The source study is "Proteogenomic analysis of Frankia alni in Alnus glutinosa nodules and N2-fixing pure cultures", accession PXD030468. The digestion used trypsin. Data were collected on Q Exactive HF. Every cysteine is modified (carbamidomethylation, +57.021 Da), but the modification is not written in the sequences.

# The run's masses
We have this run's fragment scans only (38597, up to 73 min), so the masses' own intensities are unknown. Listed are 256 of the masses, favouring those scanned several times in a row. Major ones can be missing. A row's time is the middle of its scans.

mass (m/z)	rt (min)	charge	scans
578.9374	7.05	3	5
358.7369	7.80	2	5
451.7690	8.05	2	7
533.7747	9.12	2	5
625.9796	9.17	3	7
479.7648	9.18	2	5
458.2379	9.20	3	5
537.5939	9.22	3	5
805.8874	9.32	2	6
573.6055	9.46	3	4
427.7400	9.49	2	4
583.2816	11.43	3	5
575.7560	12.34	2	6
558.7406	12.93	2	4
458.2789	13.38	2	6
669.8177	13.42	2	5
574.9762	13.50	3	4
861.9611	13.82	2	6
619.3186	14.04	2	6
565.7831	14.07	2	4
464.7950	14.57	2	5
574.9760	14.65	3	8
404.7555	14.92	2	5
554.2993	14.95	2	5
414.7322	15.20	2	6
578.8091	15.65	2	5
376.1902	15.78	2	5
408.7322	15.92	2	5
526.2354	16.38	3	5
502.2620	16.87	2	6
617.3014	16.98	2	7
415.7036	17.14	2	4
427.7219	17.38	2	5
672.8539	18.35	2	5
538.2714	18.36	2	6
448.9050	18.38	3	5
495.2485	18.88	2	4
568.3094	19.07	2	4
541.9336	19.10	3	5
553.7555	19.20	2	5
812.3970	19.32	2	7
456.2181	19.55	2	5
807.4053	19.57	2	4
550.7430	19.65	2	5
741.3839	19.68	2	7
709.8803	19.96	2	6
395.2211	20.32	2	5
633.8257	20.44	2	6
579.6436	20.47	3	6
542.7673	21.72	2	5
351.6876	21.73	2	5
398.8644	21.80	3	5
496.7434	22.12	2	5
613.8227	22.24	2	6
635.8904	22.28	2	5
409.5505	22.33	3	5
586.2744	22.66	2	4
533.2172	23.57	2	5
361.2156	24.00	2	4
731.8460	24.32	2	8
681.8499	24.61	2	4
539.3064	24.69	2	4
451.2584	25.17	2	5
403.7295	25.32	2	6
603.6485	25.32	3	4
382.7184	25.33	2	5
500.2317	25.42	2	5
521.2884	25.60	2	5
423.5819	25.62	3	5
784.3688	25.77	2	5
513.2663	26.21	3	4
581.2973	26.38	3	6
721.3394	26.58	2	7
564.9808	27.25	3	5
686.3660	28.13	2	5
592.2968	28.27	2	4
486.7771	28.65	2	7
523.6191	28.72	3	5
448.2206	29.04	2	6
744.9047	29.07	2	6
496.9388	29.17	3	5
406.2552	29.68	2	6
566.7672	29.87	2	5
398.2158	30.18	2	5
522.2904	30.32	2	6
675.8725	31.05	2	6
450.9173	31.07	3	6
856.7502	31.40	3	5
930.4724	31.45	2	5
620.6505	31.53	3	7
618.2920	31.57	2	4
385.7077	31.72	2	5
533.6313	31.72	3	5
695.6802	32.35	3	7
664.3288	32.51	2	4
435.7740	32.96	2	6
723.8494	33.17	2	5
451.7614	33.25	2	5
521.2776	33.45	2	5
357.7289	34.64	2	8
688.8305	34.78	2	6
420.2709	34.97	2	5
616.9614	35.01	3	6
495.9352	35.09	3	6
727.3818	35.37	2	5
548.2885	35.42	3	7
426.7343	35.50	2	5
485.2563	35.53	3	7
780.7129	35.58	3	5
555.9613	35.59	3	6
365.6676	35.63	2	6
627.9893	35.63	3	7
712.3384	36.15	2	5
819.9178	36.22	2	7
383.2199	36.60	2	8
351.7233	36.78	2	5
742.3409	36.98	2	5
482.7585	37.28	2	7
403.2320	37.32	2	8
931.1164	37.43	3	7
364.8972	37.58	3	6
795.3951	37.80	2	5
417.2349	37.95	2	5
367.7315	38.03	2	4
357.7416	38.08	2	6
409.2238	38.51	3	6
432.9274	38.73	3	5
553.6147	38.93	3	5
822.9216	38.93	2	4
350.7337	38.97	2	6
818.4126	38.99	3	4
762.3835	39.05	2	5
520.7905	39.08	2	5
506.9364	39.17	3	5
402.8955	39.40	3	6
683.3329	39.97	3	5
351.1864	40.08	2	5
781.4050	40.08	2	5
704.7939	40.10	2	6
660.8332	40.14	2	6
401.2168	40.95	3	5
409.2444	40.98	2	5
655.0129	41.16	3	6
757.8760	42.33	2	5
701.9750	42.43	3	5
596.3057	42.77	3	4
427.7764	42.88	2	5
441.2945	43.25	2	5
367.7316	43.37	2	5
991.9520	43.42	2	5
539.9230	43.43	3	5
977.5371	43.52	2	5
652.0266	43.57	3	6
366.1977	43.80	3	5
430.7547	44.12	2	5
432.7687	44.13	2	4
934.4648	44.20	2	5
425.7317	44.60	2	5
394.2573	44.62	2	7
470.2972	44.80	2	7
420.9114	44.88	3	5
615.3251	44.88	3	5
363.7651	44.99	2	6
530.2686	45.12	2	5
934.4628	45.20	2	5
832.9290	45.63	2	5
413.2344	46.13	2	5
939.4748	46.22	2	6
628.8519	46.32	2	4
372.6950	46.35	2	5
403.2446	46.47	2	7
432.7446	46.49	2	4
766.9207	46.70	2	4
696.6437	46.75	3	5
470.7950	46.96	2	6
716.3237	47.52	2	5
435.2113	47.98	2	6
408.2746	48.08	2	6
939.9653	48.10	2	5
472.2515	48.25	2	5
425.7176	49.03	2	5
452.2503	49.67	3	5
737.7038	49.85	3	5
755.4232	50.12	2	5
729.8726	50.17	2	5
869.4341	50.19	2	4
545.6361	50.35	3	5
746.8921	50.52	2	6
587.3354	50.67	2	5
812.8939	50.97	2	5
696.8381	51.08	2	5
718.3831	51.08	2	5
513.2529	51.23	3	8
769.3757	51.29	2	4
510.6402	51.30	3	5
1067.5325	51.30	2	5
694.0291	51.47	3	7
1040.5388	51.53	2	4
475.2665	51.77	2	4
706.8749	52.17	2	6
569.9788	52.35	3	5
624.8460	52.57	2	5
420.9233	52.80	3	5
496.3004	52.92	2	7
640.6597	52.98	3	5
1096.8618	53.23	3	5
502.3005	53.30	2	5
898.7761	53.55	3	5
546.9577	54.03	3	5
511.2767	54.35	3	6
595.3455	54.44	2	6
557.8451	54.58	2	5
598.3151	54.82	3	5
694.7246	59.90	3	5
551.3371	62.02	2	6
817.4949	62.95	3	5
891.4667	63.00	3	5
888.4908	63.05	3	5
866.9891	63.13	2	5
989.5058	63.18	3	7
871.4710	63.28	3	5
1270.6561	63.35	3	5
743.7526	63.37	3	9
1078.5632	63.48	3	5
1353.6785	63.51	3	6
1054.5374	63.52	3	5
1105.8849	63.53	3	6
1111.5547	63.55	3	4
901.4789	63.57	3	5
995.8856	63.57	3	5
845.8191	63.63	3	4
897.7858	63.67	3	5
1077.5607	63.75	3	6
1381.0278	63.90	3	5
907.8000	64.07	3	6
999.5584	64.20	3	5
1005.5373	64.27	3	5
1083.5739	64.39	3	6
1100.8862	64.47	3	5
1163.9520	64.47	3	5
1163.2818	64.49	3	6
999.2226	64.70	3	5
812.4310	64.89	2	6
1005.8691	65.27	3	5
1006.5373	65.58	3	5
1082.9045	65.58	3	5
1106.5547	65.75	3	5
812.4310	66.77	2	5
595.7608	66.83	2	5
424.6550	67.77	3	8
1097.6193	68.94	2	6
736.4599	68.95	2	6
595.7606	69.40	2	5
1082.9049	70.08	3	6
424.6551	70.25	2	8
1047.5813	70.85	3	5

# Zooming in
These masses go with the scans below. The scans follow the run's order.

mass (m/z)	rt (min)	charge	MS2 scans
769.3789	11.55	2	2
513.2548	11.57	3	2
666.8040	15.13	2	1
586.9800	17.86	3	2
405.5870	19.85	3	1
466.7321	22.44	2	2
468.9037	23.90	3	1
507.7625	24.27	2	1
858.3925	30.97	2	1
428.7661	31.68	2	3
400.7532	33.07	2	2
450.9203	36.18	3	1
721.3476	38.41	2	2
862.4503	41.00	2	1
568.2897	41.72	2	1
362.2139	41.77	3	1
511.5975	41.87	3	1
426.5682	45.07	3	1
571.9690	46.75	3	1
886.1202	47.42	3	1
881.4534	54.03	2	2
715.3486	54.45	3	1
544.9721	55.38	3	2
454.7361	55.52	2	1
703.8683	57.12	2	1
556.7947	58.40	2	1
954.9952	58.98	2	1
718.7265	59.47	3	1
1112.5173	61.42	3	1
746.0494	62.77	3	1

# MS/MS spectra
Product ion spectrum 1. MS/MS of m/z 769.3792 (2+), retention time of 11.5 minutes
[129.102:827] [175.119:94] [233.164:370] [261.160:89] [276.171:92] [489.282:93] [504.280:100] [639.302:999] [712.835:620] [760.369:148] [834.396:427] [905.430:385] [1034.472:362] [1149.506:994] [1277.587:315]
Identified fragments: none made
Hits: no peptide assigned

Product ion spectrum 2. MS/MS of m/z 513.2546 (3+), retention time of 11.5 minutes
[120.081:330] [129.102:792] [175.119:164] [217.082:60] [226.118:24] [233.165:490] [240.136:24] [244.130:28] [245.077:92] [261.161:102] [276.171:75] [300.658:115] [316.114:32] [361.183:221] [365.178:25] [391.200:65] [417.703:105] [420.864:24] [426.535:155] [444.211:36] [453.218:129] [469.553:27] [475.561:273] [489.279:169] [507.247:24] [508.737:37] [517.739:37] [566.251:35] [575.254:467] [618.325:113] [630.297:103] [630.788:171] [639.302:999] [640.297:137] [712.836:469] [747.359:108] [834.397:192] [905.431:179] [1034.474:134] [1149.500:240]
Identified fragments: none made
Hits: unknown

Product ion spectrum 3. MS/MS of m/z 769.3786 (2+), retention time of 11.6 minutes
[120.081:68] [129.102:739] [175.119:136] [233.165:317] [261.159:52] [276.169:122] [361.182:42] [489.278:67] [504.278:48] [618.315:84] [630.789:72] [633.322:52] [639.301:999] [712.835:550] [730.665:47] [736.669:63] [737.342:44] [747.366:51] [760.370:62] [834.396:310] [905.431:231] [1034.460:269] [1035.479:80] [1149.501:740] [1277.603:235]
Identified fragments: none made
Hits: unidentified

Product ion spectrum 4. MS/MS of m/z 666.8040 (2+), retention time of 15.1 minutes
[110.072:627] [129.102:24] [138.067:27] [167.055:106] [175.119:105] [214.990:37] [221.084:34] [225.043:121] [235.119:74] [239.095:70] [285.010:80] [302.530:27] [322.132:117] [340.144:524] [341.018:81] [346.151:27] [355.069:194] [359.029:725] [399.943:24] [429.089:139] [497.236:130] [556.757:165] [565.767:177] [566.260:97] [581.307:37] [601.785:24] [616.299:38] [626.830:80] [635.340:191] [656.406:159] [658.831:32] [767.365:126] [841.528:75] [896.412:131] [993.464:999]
Identified fragments: none made
Hits: unknown

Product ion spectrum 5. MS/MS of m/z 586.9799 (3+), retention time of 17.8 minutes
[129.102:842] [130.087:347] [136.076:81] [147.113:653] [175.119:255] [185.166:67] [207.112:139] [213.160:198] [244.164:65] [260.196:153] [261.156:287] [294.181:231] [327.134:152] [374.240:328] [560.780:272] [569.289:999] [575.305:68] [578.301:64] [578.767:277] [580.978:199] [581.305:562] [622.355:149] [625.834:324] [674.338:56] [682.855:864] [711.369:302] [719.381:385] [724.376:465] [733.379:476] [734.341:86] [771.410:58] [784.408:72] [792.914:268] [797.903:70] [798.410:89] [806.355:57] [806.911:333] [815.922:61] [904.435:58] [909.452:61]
Identified fragments: 147.113 is y1 +K, 294.181 is y2 +F, 622.355 is y5 +INT, 569.289 is b10 2+, 625.834 is b11 2+ +I, 682.855 is b12 2+ +N, 733.379 is b13 2+ +T, 806.911 is b14 2+ +F, 129.102 is y1-H2O, 130.087 is y1-NH3, 792.914 is y14-H2O 2+, 560.780 is b10-NH3 2+, 674.338 is b12-NH3 2+, 724.376 is b13-H2O 2+, 797.903 is b14-H2O 2+, 580.978 is precursor-H2O 3+, 581.305 is precursor-NH3 3+, 798.410 is b14-H2O 2+ isotope
Hits:
- RLTGRHETADINTFK, probability 90%

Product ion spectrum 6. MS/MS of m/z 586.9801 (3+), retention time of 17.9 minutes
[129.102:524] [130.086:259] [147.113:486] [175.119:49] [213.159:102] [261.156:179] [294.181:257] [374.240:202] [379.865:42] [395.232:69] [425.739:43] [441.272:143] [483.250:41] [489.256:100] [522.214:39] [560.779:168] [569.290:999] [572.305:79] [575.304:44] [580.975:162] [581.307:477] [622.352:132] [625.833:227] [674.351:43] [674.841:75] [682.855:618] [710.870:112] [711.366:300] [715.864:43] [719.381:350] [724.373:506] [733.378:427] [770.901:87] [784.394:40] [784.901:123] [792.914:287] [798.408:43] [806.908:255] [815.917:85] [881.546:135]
The same precursor as scan 5 and at about the same time. Shared peaks include scan 5's b10 2+, b11 2+, b12 2+, b13 2+, b14 2+, y1, y2 and y5.
Identified fragments: 147.113 is y1 +K, 294.181 is y2 +F, 395.232 is y3 +T, 622.352 is y5 +IN, 425.739 is b7 2+, 569.290 is b10 2+ +TAD, 625.833 is b11 2+ +I, 682.855 is b12 2+ +N, 733.378 is b13 2+ +T, 806.908 is b14 2+ +F, 129.102 is y1-H2O, 130.086 is y1-NH3, 792.914 is y14-H2O 2+, 560.779 is b10-NH3 2+, 724.373 is b13-H2O 2+, 580.975 is precursor-H2O 3+, 581.307 is precursor-NH3 3+
Hits:
- RLTGRHETADINTFK, probability 90%

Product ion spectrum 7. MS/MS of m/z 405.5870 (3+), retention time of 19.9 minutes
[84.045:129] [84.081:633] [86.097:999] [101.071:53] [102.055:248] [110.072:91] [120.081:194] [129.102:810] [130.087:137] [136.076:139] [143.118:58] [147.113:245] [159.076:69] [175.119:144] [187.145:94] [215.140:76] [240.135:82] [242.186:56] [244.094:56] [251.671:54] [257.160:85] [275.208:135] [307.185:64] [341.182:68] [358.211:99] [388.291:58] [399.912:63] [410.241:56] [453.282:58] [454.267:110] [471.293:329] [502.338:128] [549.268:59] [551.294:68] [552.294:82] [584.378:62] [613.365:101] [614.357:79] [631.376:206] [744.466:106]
Identified fragments: none made
Hits: none found

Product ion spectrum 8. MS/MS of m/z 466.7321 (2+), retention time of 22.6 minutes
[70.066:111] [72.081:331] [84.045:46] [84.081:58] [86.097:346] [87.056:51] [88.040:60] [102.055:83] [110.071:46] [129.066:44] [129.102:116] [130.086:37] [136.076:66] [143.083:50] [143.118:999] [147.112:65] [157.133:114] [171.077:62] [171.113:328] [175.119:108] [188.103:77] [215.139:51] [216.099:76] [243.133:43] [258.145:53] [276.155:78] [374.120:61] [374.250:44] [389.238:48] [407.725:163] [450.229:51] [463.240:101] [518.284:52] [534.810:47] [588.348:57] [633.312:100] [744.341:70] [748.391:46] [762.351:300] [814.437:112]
Identified fragments: 147.112 is y1 +K, 276.155 is y2 +E, 389.238 is y3 +L, 518.284 is y4 +E, 633.312 is y5 +D, 762.351 is y6 +E, 171.113 is b2 +AV, 129.102 is y1-H2O, 130.086 is y1-NH3, 258.145 is y2-H2O, 744.341 is y6-H2O, 143.118 is a2, 215.139 is internal EL-CO, 243.133 is internal EL, 374.120 is internal EDE, 72.081 is immonium V, 84.045 is immonium E-H2O, 84.081 is immonium K-NH3, 86.097 is immonium L/I, 88.040 is immonium D, 102.055 is immonium E
Hits:
- AVEDELEK, probability 99%

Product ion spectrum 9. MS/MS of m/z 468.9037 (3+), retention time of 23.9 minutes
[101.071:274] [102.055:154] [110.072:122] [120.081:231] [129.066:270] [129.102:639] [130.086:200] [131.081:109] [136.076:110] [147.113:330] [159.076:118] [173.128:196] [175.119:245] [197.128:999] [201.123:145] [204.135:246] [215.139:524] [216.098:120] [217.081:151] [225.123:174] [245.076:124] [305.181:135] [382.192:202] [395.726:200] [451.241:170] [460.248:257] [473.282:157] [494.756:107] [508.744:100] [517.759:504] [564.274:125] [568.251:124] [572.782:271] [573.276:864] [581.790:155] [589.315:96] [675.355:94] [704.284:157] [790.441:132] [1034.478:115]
Identified fragments: 147.113 is y1 +K, 204.135 is y2 +G, 305.181 is y3 +T, 790.441 is y7, 395.726 is y7 2+, 460.248 is y8 2+ +E, 517.759 is y9 2+ +D, 581.790 is y10 2+ +Q, 129.102 is y1-H2O, 130.086 is y1-NH3, 201.123 is y4-NH3 2+, 451.241 is y8-H2O 2+, 572.782 is y10-H2O 2+, 573.276 is y10-NH3 2+, 225.123 is b2-H2O, 102.055 is a1, 215.139 is a2, 131.081 is internal TG-CO, 159.076 is internal TG, 217.081 is internal TD, 245.076 is internal DE, 101.071 is immonium Q
Hits:
- EIQDETDRITGK, probability 50%
- EIQDETDRLTGK, probability 50%
Mass alone cannot separate the I and L versions.

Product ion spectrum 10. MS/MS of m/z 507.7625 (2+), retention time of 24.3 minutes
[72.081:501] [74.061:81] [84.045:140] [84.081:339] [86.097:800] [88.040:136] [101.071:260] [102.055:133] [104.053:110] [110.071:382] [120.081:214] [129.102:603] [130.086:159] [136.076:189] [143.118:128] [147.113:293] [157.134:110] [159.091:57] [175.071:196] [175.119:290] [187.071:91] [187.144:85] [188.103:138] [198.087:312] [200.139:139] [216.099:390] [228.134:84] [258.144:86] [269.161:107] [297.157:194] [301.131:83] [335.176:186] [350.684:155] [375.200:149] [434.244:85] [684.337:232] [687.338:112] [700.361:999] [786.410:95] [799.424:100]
Identified fragments: 175.119 is y1 +R, 375.200 is y3 +AE, 700.361 is y6 +PLD, 350.684 is y6 2+, 799.424 is y7 +V, 216.099 is b2 +NT, 198.087 is b2-H2O, 297.157 is b3-H2O, 188.103 is a2, 187.071 is internal DA, 72.081 is immonium V, 74.061 is immonium T, 84.045 is immonium E-H2O, 86.097 is immonium L/I, 88.040 is immonium D, 102.055 is immonium E
Hits:
- NTVPLDAER, probability 90%

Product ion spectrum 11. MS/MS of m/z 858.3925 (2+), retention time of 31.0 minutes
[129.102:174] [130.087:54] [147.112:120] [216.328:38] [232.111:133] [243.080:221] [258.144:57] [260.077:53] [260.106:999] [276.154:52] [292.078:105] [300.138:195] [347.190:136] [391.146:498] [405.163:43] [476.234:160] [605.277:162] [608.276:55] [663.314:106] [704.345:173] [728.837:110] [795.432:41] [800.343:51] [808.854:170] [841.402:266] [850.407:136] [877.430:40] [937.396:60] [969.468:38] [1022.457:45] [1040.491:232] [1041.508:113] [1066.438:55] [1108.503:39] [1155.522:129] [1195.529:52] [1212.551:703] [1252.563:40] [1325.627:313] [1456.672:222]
Identified fragments: 147.112 is y1 +K, 276.154 is y2 +E, 347.190 is y3 +A, 476.234 is y4 +E, 605.277 is y5 +E, 704.345 is y6 +V, 841.402 is y7 +H, 969.468 is y8 +Q, 1040.491 is y9 +A, 1155.522 is y10 +D, 1212.551 is y11 +G, 1325.627 is y12 +L, 663.314 is y12 2+, 1456.672 is y13 +M, 728.837 is y13 2+, 808.854 is y14 2+ +C, 260.106 is b2 +VC, 391.146 is b3 +M, 129.102 is y1-H2O, 130.087 is y1-NH3, 258.144 is y2-H2O, 1195.529 is y11-NH3, 800.343 is y14-NH3 2+, 232.111 is a2, 292.078 is internal CM, 405.163 is internal CML
Hits:
- VCMLGDAQHVEEAEK, probability 99%

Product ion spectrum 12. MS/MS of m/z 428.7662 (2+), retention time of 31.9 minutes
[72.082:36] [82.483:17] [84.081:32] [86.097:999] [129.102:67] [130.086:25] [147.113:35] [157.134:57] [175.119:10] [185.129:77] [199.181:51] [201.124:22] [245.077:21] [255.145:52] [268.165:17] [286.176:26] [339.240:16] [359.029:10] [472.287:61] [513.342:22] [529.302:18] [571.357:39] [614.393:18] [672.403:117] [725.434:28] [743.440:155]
Identified fragments: none made
Hits: no confident match

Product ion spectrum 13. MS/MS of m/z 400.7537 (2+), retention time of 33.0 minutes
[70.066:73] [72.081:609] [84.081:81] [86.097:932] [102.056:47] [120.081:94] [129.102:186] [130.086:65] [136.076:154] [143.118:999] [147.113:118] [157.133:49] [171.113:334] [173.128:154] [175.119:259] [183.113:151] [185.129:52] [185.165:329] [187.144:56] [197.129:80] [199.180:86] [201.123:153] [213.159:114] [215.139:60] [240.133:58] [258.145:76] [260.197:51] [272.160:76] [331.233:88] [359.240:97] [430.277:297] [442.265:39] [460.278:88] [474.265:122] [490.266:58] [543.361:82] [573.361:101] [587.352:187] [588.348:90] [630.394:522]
Identified fragments: 175.119 is y1 +R, 359.240 is y3 +IA, 430.277 is y4 +A, 543.361 is y5 +L, 630.394 is y6 +S, 171.113 is b2 +AV, 258.145 is b3 +S, 442.265 is b5 +LA, 240.133 is b3-H2O, 143.118 is a2, 157.133 is internal LA-CO, 173.128 is internal SL-CO, 183.113 is internal SL-H2O, 185.129 is internal LA, 201.123 is internal SL, 272.160 is internal SLA, 72.081 is immonium V, 86.097 is immonium L/I
Hits:
- AVSLAIAR, probability 80%

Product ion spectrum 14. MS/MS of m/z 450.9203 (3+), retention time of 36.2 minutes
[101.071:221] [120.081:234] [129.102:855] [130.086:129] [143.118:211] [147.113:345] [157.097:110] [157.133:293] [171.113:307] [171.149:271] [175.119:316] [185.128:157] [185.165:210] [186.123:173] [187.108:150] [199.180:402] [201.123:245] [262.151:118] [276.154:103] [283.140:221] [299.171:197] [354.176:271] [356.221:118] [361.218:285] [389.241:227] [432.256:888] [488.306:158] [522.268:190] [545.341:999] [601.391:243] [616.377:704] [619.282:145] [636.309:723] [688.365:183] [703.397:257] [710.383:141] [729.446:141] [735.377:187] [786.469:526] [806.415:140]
Identified fragments: 175.119 is y1 +R, 262.151 is y2 +S, 361.218 is y3 +V, 432.256 is y4 +A, 545.341 is y5 +I, 616.377 is y6 +A, 283.140 is b4, 354.176 is b5 +A, 522.268 is b7 +PA, 636.309 is b8 +N, 735.377 is b9 +V, 806.415 is b10 +A, 619.282 is b8-NH3, 143.118 is internal VA-CO, 157.133 is internal AI-CO, 171.113 is internal VA, 185.128 is internal AI, 187.108 is internal VS
Hits:
- APGGAPANVAIAVSR, probability 99%

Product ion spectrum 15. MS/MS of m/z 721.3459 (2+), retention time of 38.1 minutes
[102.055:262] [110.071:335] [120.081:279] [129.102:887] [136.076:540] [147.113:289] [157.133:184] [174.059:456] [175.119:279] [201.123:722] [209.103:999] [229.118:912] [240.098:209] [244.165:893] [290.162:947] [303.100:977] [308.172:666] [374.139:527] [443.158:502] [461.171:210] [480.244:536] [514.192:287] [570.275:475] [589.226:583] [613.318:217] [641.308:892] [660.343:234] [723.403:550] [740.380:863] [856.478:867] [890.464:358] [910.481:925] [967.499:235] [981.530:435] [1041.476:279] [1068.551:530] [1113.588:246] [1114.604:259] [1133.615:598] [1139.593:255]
Identified fragments: 175.119 is y1 +R, 570.275 is y5, 641.308 is y6 +A, 740.380 is y7 +V, 910.481 is y9 +GL, 981.530 is y10 +A, 1068.551 is y11 +S, 1139.593 is y12 +A, 174.059 is b1 +(+42.01)-M, 303.100 is b2 +E, 374.139 is b3 +A, 461.171 is b4 +S, 589.226 is b6 +AG, 443.158 is b4-H2O, 514.192 is b5-H2O, 102.055 is immonium E, 110.071 is immonium H
Hits:
- (+42.01)-MEASAGLVAGSHNR, probability 99%

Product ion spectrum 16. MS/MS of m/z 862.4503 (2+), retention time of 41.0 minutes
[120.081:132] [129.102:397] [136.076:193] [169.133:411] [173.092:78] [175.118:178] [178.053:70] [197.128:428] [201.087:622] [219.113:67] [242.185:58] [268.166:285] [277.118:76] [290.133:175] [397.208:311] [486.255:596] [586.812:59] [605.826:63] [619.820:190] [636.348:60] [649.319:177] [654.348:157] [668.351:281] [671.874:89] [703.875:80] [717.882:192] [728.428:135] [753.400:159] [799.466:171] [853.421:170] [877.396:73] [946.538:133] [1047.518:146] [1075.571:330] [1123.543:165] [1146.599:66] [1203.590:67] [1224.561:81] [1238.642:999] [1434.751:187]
Identified fragments: none made
Hits: unknown

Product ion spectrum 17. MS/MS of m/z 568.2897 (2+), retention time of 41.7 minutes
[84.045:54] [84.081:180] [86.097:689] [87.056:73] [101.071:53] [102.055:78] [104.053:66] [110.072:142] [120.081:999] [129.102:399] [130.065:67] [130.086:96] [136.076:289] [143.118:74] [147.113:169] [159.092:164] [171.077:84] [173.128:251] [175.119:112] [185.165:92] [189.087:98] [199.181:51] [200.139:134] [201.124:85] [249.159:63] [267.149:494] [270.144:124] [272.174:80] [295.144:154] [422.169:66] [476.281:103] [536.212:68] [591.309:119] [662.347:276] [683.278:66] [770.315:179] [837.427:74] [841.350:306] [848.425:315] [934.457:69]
Identified fragments: 175.119 is y1 +R, 476.281 is y4 +TLS, 591.309 is y5 +D, 662.347 is y6 +A, 848.425 is y7 +W, 189.087 is b2 +ST, 171.077 is b2-H2O, 270.144 is b3-H2O, 86.097 is immonium L/I, 159.092 is immonium W
Hits:
- STVWADTLSR, probability 99%
Another precursor seems to contribute: FFASFNCDK/2 at m/z 568.25, with 147.113 is y1, 295.144 is b2, 422.169 is y3, 536.212 is y4, 683.278 is y5, 770.315 is y6, 841.350 is y7

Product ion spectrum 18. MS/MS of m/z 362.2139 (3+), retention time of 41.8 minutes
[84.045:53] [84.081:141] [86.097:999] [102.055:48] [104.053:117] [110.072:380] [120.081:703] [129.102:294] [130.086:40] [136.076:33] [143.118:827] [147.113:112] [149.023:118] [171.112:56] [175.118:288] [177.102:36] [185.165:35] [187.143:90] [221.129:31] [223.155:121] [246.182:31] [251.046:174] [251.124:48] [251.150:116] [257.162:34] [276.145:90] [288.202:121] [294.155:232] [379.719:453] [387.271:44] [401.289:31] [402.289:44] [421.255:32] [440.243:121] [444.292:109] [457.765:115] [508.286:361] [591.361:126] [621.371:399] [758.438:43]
Identified fragments: 175.118 is y1 +R, 421.255 is y3 +FV, 508.286 is y4 +S, 621.371 is y5 +I, 379.719 is y6 2+ +H, 457.765 is y8 2+ +GV, 171.112 is b2 +GL, 257.162 is y2-NH3, 143.118 is a2, 223.155 is internal HI-CO, 251.150 is internal HI, 294.155 is internal GVH, 86.097 is immonium L/I, 110.072 is immonium H, 120.081 is immonium F
Hits:
- GLGVHISFVR, probability 95%

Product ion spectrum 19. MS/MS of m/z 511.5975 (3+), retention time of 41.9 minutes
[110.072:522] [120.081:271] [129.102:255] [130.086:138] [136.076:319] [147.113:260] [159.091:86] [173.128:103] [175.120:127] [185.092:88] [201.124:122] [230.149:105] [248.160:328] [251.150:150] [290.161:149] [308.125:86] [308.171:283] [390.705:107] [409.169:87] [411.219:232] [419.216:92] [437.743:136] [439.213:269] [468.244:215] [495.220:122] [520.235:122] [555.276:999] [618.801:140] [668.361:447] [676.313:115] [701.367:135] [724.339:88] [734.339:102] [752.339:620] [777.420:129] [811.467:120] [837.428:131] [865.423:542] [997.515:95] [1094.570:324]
Identified fragments: 147.113 is y1 +K, 248.160 is y2 +T, 411.219 is y3 +Y, 468.244 is y4 +G, 555.276 is y5 +S, 668.361 is y6 +I, 997.515 is y9 +SEI, 1094.570 is y10 +P, 701.367 is y13 2+ +GLH, 439.213 is b4, 752.339 is b7 +PSE, 865.423 is b8 +I, 129.102 is y1-H2O, 130.086 is y1-NH3, 230.149 is y2-H2O, 724.339 is a7, 837.428 is a8, 173.128 is internal IS-CO, 185.092 is internal PS, 201.124 is internal IS, 251.150 is internal LH, 308.125 is internal SGY, 308.171 is internal GLH, 409.169 is internal SGYT, 110.072 is immonium H, 136.076 is immonium Y
Hits:
- MGLHPSEIISGYTK, probability 99%

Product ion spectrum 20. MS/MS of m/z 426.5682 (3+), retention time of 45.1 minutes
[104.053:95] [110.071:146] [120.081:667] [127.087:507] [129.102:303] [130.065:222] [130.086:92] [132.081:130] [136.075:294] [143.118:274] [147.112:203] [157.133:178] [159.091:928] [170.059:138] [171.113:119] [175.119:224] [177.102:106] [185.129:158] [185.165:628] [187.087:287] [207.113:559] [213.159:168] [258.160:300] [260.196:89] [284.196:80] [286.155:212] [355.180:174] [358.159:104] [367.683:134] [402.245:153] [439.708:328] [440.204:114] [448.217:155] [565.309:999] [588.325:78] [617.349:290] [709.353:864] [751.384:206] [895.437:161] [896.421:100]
Identified fragments: 175.119 is y1 +R, 709.353 is y5, 355.180 is y5 2+, 895.437 is y6 +W, 448.217 is y6 2+, 213.159 is b2 +VL, 284.196 is b3 +A, 439.708 is y6-NH3 2+, 185.165 is a2, 110.071 is immonium H, 159.091 is immonium W
Hits:
- VLAVWPNHWR, probability 99%

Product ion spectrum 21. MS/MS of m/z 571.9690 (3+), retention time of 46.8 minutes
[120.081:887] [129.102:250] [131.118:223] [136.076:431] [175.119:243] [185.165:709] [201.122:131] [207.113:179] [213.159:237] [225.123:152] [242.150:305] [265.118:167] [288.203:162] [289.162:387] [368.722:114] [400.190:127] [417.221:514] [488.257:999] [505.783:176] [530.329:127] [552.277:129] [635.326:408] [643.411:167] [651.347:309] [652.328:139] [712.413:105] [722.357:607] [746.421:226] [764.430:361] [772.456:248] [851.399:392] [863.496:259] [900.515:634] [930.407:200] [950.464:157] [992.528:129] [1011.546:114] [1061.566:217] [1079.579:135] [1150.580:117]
Identified fragments: 175.119 is y1 +R, 289.162 is y3 +GG, 417.221 is y4 +Q, 488.257 is y5 +A, 635.326 is y6 +F, 722.357 is y7 +S, 851.399 is y8 +E, 950.464 is y9 +V, 1150.580 is y11 +SI, 213.159 is b2 +VL, 651.347 is b6, 764.430 is b7 +I, 863.496 is b8 +V, 992.528 is b9 +E, 1079.579 is b10 +S, 400.190 is y4-NH3, 746.421 is b7-H2O, 1061.566 is b10-H2O, 185.165 is a2, 201.122 is internal SI, 120.081 is immonium F
Hits:
- VLVDHSIVESFAQGGR, probability 99%

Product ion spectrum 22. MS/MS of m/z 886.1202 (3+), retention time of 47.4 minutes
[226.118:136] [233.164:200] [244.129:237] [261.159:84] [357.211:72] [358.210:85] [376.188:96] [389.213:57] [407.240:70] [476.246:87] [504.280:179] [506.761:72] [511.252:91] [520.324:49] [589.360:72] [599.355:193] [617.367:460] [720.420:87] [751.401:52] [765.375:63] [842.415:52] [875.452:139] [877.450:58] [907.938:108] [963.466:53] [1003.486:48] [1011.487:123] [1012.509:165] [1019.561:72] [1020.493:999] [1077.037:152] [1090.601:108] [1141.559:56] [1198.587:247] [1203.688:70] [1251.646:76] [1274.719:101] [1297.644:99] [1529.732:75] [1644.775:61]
Identified fragments: 389.213 is y4, 476.246 is y5 +S, 875.452 is y9, 1012.509 is y10 +H, 506.761 is y10 2+, 1141.559 is y11 +E, 1198.587 is y12 +G, 1297.644 is y13 +V, 1529.732 is y15 +TM, 765.375 is y15 2+, 1644.775 is y16 +D, 907.938 is y18 2+ +GL, 1020.493 is y20 2+ +PQ, 1077.037 is y21 2+ +L, 261.159 is b2 +FI, 376.188 is b3 +D, 504.280 is b4 +K, 617.367 is b5 +L, 963.466 is y19-NH3 2+, 1011.487 is y20-H2O 2+, 244.129 is b4-NH3 2+, 599.355 is b5-H2O, 233.164 is a2, 226.118 is internal PQ, 357.211 is internal IDK, 511.252 is internal PQGLD
Hits:
- FIDKLPQGLDTMVGEHGTQLSGGQK, probability 99%
Another precursor seems to contribute: AAQDIALADLAPTHPIR/2 at m/z 886.99, with 720.420 is y6, 1019.561 is y9, 1090.601 is y10, 1203.688 is y11, 1274.719 is y12

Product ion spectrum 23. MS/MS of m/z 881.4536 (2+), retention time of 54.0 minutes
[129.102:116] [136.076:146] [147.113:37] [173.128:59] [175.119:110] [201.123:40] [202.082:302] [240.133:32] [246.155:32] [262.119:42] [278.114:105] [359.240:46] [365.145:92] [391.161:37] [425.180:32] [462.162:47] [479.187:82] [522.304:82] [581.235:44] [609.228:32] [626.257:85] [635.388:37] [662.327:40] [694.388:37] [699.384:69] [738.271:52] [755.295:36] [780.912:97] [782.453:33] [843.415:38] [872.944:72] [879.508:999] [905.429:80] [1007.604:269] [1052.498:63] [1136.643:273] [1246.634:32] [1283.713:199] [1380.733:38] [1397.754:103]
Identified fragments: 175.119 is y1 +R, 246.155 is y2 +A, 359.240 is y3 +L, 522.304 is y4 +Y, 635.388 is y5 +L, 782.453 is y6 +F, 879.508 is y7 +P, 1007.604 is y8 +K, 1136.643 is y9 +E, 1283.713 is y10 +F, 1397.754 is y11 +N, 699.384 is y11 2+, 780.912 is y12 2+ +Y, 202.082 is b2 +SN, 365.145 is b3 +Y, 479.187 is b4 +N, 626.257 is b5 +F, 755.295 is b6 +E, 1380.733 is y11-NH3, 462.162 is b4-NH3, 609.228 is b5-NH3, 738.271 is b6-NH3, 872.944 is precursor-NH3 2+, 262.119 is internal NF, 278.114 is internal NY, 391.161 is internal NFE, 425.180 is internal YNF, 136.076 is immonium Y
Hits:
- SNYNFEKPFLYLAR, probability 99%

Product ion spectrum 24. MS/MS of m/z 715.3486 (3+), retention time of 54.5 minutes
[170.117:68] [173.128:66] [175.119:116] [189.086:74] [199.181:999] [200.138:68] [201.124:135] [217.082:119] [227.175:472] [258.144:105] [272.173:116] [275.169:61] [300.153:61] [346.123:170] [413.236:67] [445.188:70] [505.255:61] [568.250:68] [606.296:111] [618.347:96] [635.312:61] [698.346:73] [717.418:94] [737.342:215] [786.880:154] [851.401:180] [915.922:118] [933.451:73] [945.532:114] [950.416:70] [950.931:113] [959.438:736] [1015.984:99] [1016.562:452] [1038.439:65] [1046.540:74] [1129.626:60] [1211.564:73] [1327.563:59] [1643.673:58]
Identified fragments: 275.169 is y2 +QK, 635.312 is y5 +MTQ, 1211.564 is y10, 606.296 is y10 2+, 737.342 is y12 2+ +FD, 786.880 is y13 2+ +V, 851.401 is y14 2+ +E, 915.922 is y15 2+ +E, 959.438 is y16 2+ +S, 1015.984 is y17 2+ +L, 227.175 is b2 +LL, 933.451 is b8, 258.144 is y2-NH3, 950.416 is y16-H2O 2+, 950.931 is y16-NH3 2+, 199.181 is a2, 173.128 is internal LS-CO, 189.086 is internal SE-CO, 201.124 is internal LS, 217.082 is internal SE, 346.123 is internal SEE
Hits:
- LLSEEVFDFSRGEMTQQK, probability 99%

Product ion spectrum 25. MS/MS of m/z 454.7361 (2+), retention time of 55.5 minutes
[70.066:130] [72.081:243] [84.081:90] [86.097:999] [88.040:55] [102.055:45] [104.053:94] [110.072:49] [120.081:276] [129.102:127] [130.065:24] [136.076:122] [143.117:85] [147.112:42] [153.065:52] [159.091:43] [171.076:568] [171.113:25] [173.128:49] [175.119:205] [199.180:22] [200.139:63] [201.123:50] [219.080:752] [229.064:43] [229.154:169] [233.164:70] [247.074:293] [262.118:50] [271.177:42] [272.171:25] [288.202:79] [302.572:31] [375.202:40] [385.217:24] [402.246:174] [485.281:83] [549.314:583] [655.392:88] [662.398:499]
Identified fragments: 175.119 is y1 +R, 288.202 is y2 +L, 402.246 is y3 +N, 549.314 is y4 +F, 662.398 is y5 +L, 247.074 is b2 +(+42.01)-M(+15.99)G, 271.177 is y2-NH3, 385.217 is y3-NH3, 229.064 is b2-H2O, 219.080 is a2, 143.117 is internal GL-CO, 171.113 is internal GL, 262.118 is internal FN, 375.202 is internal LFN, 86.097 is immonium L/I, 104.053 is immonium M, 120.081 is immonium F
Hits:
- (+42.01)-M(+15.99)GLFNLR, probability 80%

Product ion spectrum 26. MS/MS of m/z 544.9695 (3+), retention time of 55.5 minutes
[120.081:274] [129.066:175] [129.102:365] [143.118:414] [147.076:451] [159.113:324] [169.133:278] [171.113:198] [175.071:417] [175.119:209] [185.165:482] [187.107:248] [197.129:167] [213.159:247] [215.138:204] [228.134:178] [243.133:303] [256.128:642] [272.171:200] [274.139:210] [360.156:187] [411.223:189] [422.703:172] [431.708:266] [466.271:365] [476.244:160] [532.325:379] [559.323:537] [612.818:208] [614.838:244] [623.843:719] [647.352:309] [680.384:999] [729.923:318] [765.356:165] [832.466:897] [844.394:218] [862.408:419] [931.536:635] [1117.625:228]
Identified fragments: 175.119 is y1 +R, 272.171 is y2 +P, 532.325 is y4 +FL, 647.352 is y5 +D, 832.466 is y7 +GK, 931.536 is y8 +V, 466.271 is y8 2+, 1117.625 is y10 +SV, 559.323 is y10 2+, 623.843 is y11 2+ +E, 680.384 is y12 2+ +L, 729.923 is y13 2+ +V, 175.071 is b2 +SS, 274.139 is b3 +V, 614.838 is y11-H2O 2+, 256.128 is b3-H2O, 147.076 is a2, 159.113 is internal SV-CO, 185.165 is internal VL-CO, 187.107 is internal SV, 213.159 is internal VL, 215.138 is internal LE-CO, 243.133 is internal LE, 120.081 is immonium F
Hits:
- SSVLESVVGKDFLPR, probability 99%

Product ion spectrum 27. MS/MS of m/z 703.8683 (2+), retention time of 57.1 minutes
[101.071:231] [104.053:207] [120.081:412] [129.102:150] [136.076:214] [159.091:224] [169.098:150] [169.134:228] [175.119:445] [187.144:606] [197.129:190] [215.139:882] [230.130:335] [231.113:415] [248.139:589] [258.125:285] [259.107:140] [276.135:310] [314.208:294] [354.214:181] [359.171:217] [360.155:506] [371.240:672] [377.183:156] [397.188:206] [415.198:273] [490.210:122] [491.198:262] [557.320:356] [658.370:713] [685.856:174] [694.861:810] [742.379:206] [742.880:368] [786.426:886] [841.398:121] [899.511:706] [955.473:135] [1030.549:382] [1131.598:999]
Identified fragments: 175.119 is y1 +R, 371.240 is y3 +PV, 557.320 is y4 +W, 658.370 is y5 +T, 786.426 is y6 +Q, 899.511 is y7 +L, 1030.549 is y8 +M, 1131.598 is y9 +T, 276.135 is b2 +QF, 377.183 is b3 +T, 354.214 is y3-NH3, 258.125 is b2-H2O, 259.107 is b2-NH3, 359.171 is b3-H2O, 360.155 is b3-NH3, 490.210 is b4-H2O, 491.198 is b4-NH3, 101.071 is a1, 248.139 is a2, 694.861 is precursor-H2O 2+, 169.134 is internal PV-CO, 197.129 is internal PV, 104.053 is immonium M, 120.081 is immonium F, 159.091 is immonium W
Hits:
- QFTMLQTWPVR, probability 99%

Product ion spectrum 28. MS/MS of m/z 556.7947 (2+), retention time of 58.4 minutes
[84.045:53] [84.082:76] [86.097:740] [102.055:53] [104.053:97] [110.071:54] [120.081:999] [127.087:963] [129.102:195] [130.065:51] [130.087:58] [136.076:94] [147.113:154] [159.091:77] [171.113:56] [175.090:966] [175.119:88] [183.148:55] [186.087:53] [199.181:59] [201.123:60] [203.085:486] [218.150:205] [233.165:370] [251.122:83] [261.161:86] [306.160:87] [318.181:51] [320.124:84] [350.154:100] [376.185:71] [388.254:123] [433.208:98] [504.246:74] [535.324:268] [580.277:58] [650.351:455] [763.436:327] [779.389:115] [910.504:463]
Identified fragments: 147.113 is y1 +K, 218.150 is y2 +A, 388.254 is y4 +GL, 535.324 is y5 +F, 650.351 is y6 +D, 763.436 is y7 +I, 910.504 is y8 +F, 203.085 is b2 +AM, 350.154 is b3 +F, 129.102 is y1-H2O, 130.087 is y1-NH3, 201.123 is y2-NH3, 175.090 is a2, 171.113 is internal GL, 233.165 is internal FI-CO, 261.161 is internal FI, 318.181 is internal FGL, 320.124 is internal DFG, 376.185 is internal FID, 433.208 is internal IDFG, 84.082 is immonium K-NH3, 86.097 is immonium L/I, 104.053 is immonium M, 120.081 is immonium F
Hits:
- AMFIDFGLAK, probability 99%

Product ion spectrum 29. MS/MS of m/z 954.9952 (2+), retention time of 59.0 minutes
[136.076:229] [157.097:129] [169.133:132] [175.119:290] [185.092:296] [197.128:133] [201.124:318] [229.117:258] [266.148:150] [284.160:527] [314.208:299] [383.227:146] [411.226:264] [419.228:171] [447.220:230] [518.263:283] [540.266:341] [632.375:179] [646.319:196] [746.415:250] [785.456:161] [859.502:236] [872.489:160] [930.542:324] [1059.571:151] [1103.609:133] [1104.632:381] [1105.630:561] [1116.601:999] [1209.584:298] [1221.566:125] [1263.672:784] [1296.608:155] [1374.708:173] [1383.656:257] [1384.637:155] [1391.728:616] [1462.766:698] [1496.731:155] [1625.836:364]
Identified fragments: 175.119 is y1 +R, 632.375 is y6, 746.415 is y7 +N, 859.502 is y8 +L, 930.542 is y9 +A, 1059.571 is y10 +E, 1116.601 is y11 +G, 1263.672 is y12 +F, 1391.728 is y13 +Q, 1462.766 is y14 +A, 1625.836 is y15 +Y, 185.092 is b2 +SP, 284.160 is b3 +V, 447.220 is b4 +Y, 518.263 is b5 +A, 646.319 is b6 +Q, 1374.708 is y13-NH3, 266.148 is b3-H2O, 157.097 is a2, 419.228 is a4, 169.133 is internal PV-CO, 197.128 is internal PV, 201.124 is internal LS, 136.076 is immonium Y
Hits:
- SPVYAQFGEALNGLSSIR, probability 99%

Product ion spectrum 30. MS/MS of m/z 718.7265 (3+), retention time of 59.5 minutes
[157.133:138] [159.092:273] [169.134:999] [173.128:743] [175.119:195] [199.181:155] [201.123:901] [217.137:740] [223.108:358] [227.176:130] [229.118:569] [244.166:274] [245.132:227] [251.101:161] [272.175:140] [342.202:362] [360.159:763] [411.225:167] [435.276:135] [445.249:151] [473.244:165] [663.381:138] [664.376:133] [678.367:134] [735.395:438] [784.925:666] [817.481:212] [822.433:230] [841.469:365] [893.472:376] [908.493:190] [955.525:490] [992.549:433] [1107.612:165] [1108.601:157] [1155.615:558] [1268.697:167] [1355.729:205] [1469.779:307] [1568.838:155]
Identified fragments: 175.119 is y1 +R, 435.276 is y3 +FL, 663.381 is y5 +EV, 992.549 is y8 +SNK, 1155.615 is y9 +Y, 1268.697 is y10 +L, 1355.729 is y11 +S, 678.367 is y11 2+, 1469.779 is y12 +N, 735.395 is y12 2+, 1568.838 is y13 +V, 784.925 is y13 2+, 841.469 is y14 2+ +I, 955.525 is y16 2+ +DL, 245.132 is b2 +LM, 360.159 is b3 +D, 473.244 is b4 +L, 217.137 is a2, 445.249 is a4, 173.128 is internal SL-CO, 199.181 is internal LI-CO, 201.123 is internal SL, 223.108 is internal YS-CO, 227.176 is internal LI, 229.118 is internal DL, 251.101 is internal YS, 342.202 is internal DLI
Hits:
- LMDLIVNSLYSNKEVFLR, probability 99%

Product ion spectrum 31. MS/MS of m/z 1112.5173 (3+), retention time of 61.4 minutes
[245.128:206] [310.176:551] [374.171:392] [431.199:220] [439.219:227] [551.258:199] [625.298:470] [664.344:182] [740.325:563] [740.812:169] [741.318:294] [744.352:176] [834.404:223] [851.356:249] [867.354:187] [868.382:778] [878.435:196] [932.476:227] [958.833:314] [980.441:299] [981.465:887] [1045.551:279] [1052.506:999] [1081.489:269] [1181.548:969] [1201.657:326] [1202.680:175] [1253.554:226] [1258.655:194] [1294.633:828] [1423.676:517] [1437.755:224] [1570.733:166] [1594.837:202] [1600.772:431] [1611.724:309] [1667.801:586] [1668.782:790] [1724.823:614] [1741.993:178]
Identified fragments: none made
Hits: no peptide assigned

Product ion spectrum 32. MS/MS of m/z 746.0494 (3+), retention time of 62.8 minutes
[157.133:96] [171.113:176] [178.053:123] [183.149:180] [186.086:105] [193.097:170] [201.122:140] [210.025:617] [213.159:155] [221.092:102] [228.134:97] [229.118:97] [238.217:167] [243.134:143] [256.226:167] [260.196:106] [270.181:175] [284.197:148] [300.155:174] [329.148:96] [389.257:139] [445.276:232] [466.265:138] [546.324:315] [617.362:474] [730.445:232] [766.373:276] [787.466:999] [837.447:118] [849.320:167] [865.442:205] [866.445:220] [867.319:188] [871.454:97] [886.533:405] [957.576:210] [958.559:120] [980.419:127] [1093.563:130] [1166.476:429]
Identified fragments: 260.196 is y2 +IK, 445.276 is y4 +GQ, 546.324 is y5 +T, 617.362 is y6 +A, 730.445 is y7 +L, 787.466 is y8 +G, 886.533 is y9 +V, 957.576 is y10 +A, 980.419 is b9, 1166.476 is b11 +AD, 849.320 is b8-H2O, 171.113 is internal AV, 186.086 is internal GQ, 201.122 is internal DL-CO, 228.134 is internal AVG, 229.118 is internal DL, 270.181 is internal VGL, 284.197 is internal LAV, 300.155 is internal IAD
Hits:
- SGETEDTFIADLAVGLATGQIK, probability 90%

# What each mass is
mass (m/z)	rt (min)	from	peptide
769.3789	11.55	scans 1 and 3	unknown
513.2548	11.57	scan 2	unknown
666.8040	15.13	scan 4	unknown
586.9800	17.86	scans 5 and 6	RLTGRHETADINTFK
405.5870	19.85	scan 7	unknown
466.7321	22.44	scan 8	AVEDELEK
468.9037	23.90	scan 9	EIQDETDRITGK (I or L uncertain)
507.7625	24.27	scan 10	NTVPLDAER
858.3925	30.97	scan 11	VCMLGDAQHVEEAEK
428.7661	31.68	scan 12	unknown
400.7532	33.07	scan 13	AVSLAIAR (uncertain)
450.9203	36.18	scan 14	APGGAPANVAIAVSR
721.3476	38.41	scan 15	(+42.01)-MEASAGLVAGSHNR
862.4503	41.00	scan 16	unknown
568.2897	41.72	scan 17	STVWADTLSR
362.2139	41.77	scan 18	GLGVHISFVR
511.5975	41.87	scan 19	MGLHPSEIISGYTK
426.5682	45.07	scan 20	VLAVWPNHWR
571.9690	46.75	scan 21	VLVDHSIVESFAQGGR
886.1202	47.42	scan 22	FIDKLPQGLDTMVGEHGTQLSGGQK
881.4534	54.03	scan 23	SNYNFEKPFLYLAR
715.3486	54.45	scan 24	LLSEEVFDFSRGEMTQQK
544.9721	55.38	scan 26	SSVLESVVGKDFLPR
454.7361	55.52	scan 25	(+42.01)-M(+15.99)GLFNLR (uncertain)
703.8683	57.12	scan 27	QFTMLQTWPVR
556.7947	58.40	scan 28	AMFIDFGLAK
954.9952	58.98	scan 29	SPVYAQFGEALNGLSSIR
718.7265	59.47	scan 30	LMDLIVNSLYSNKEVFLR
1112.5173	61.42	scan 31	unknown
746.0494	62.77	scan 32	SGETEDTFIADLAVGLATGQIK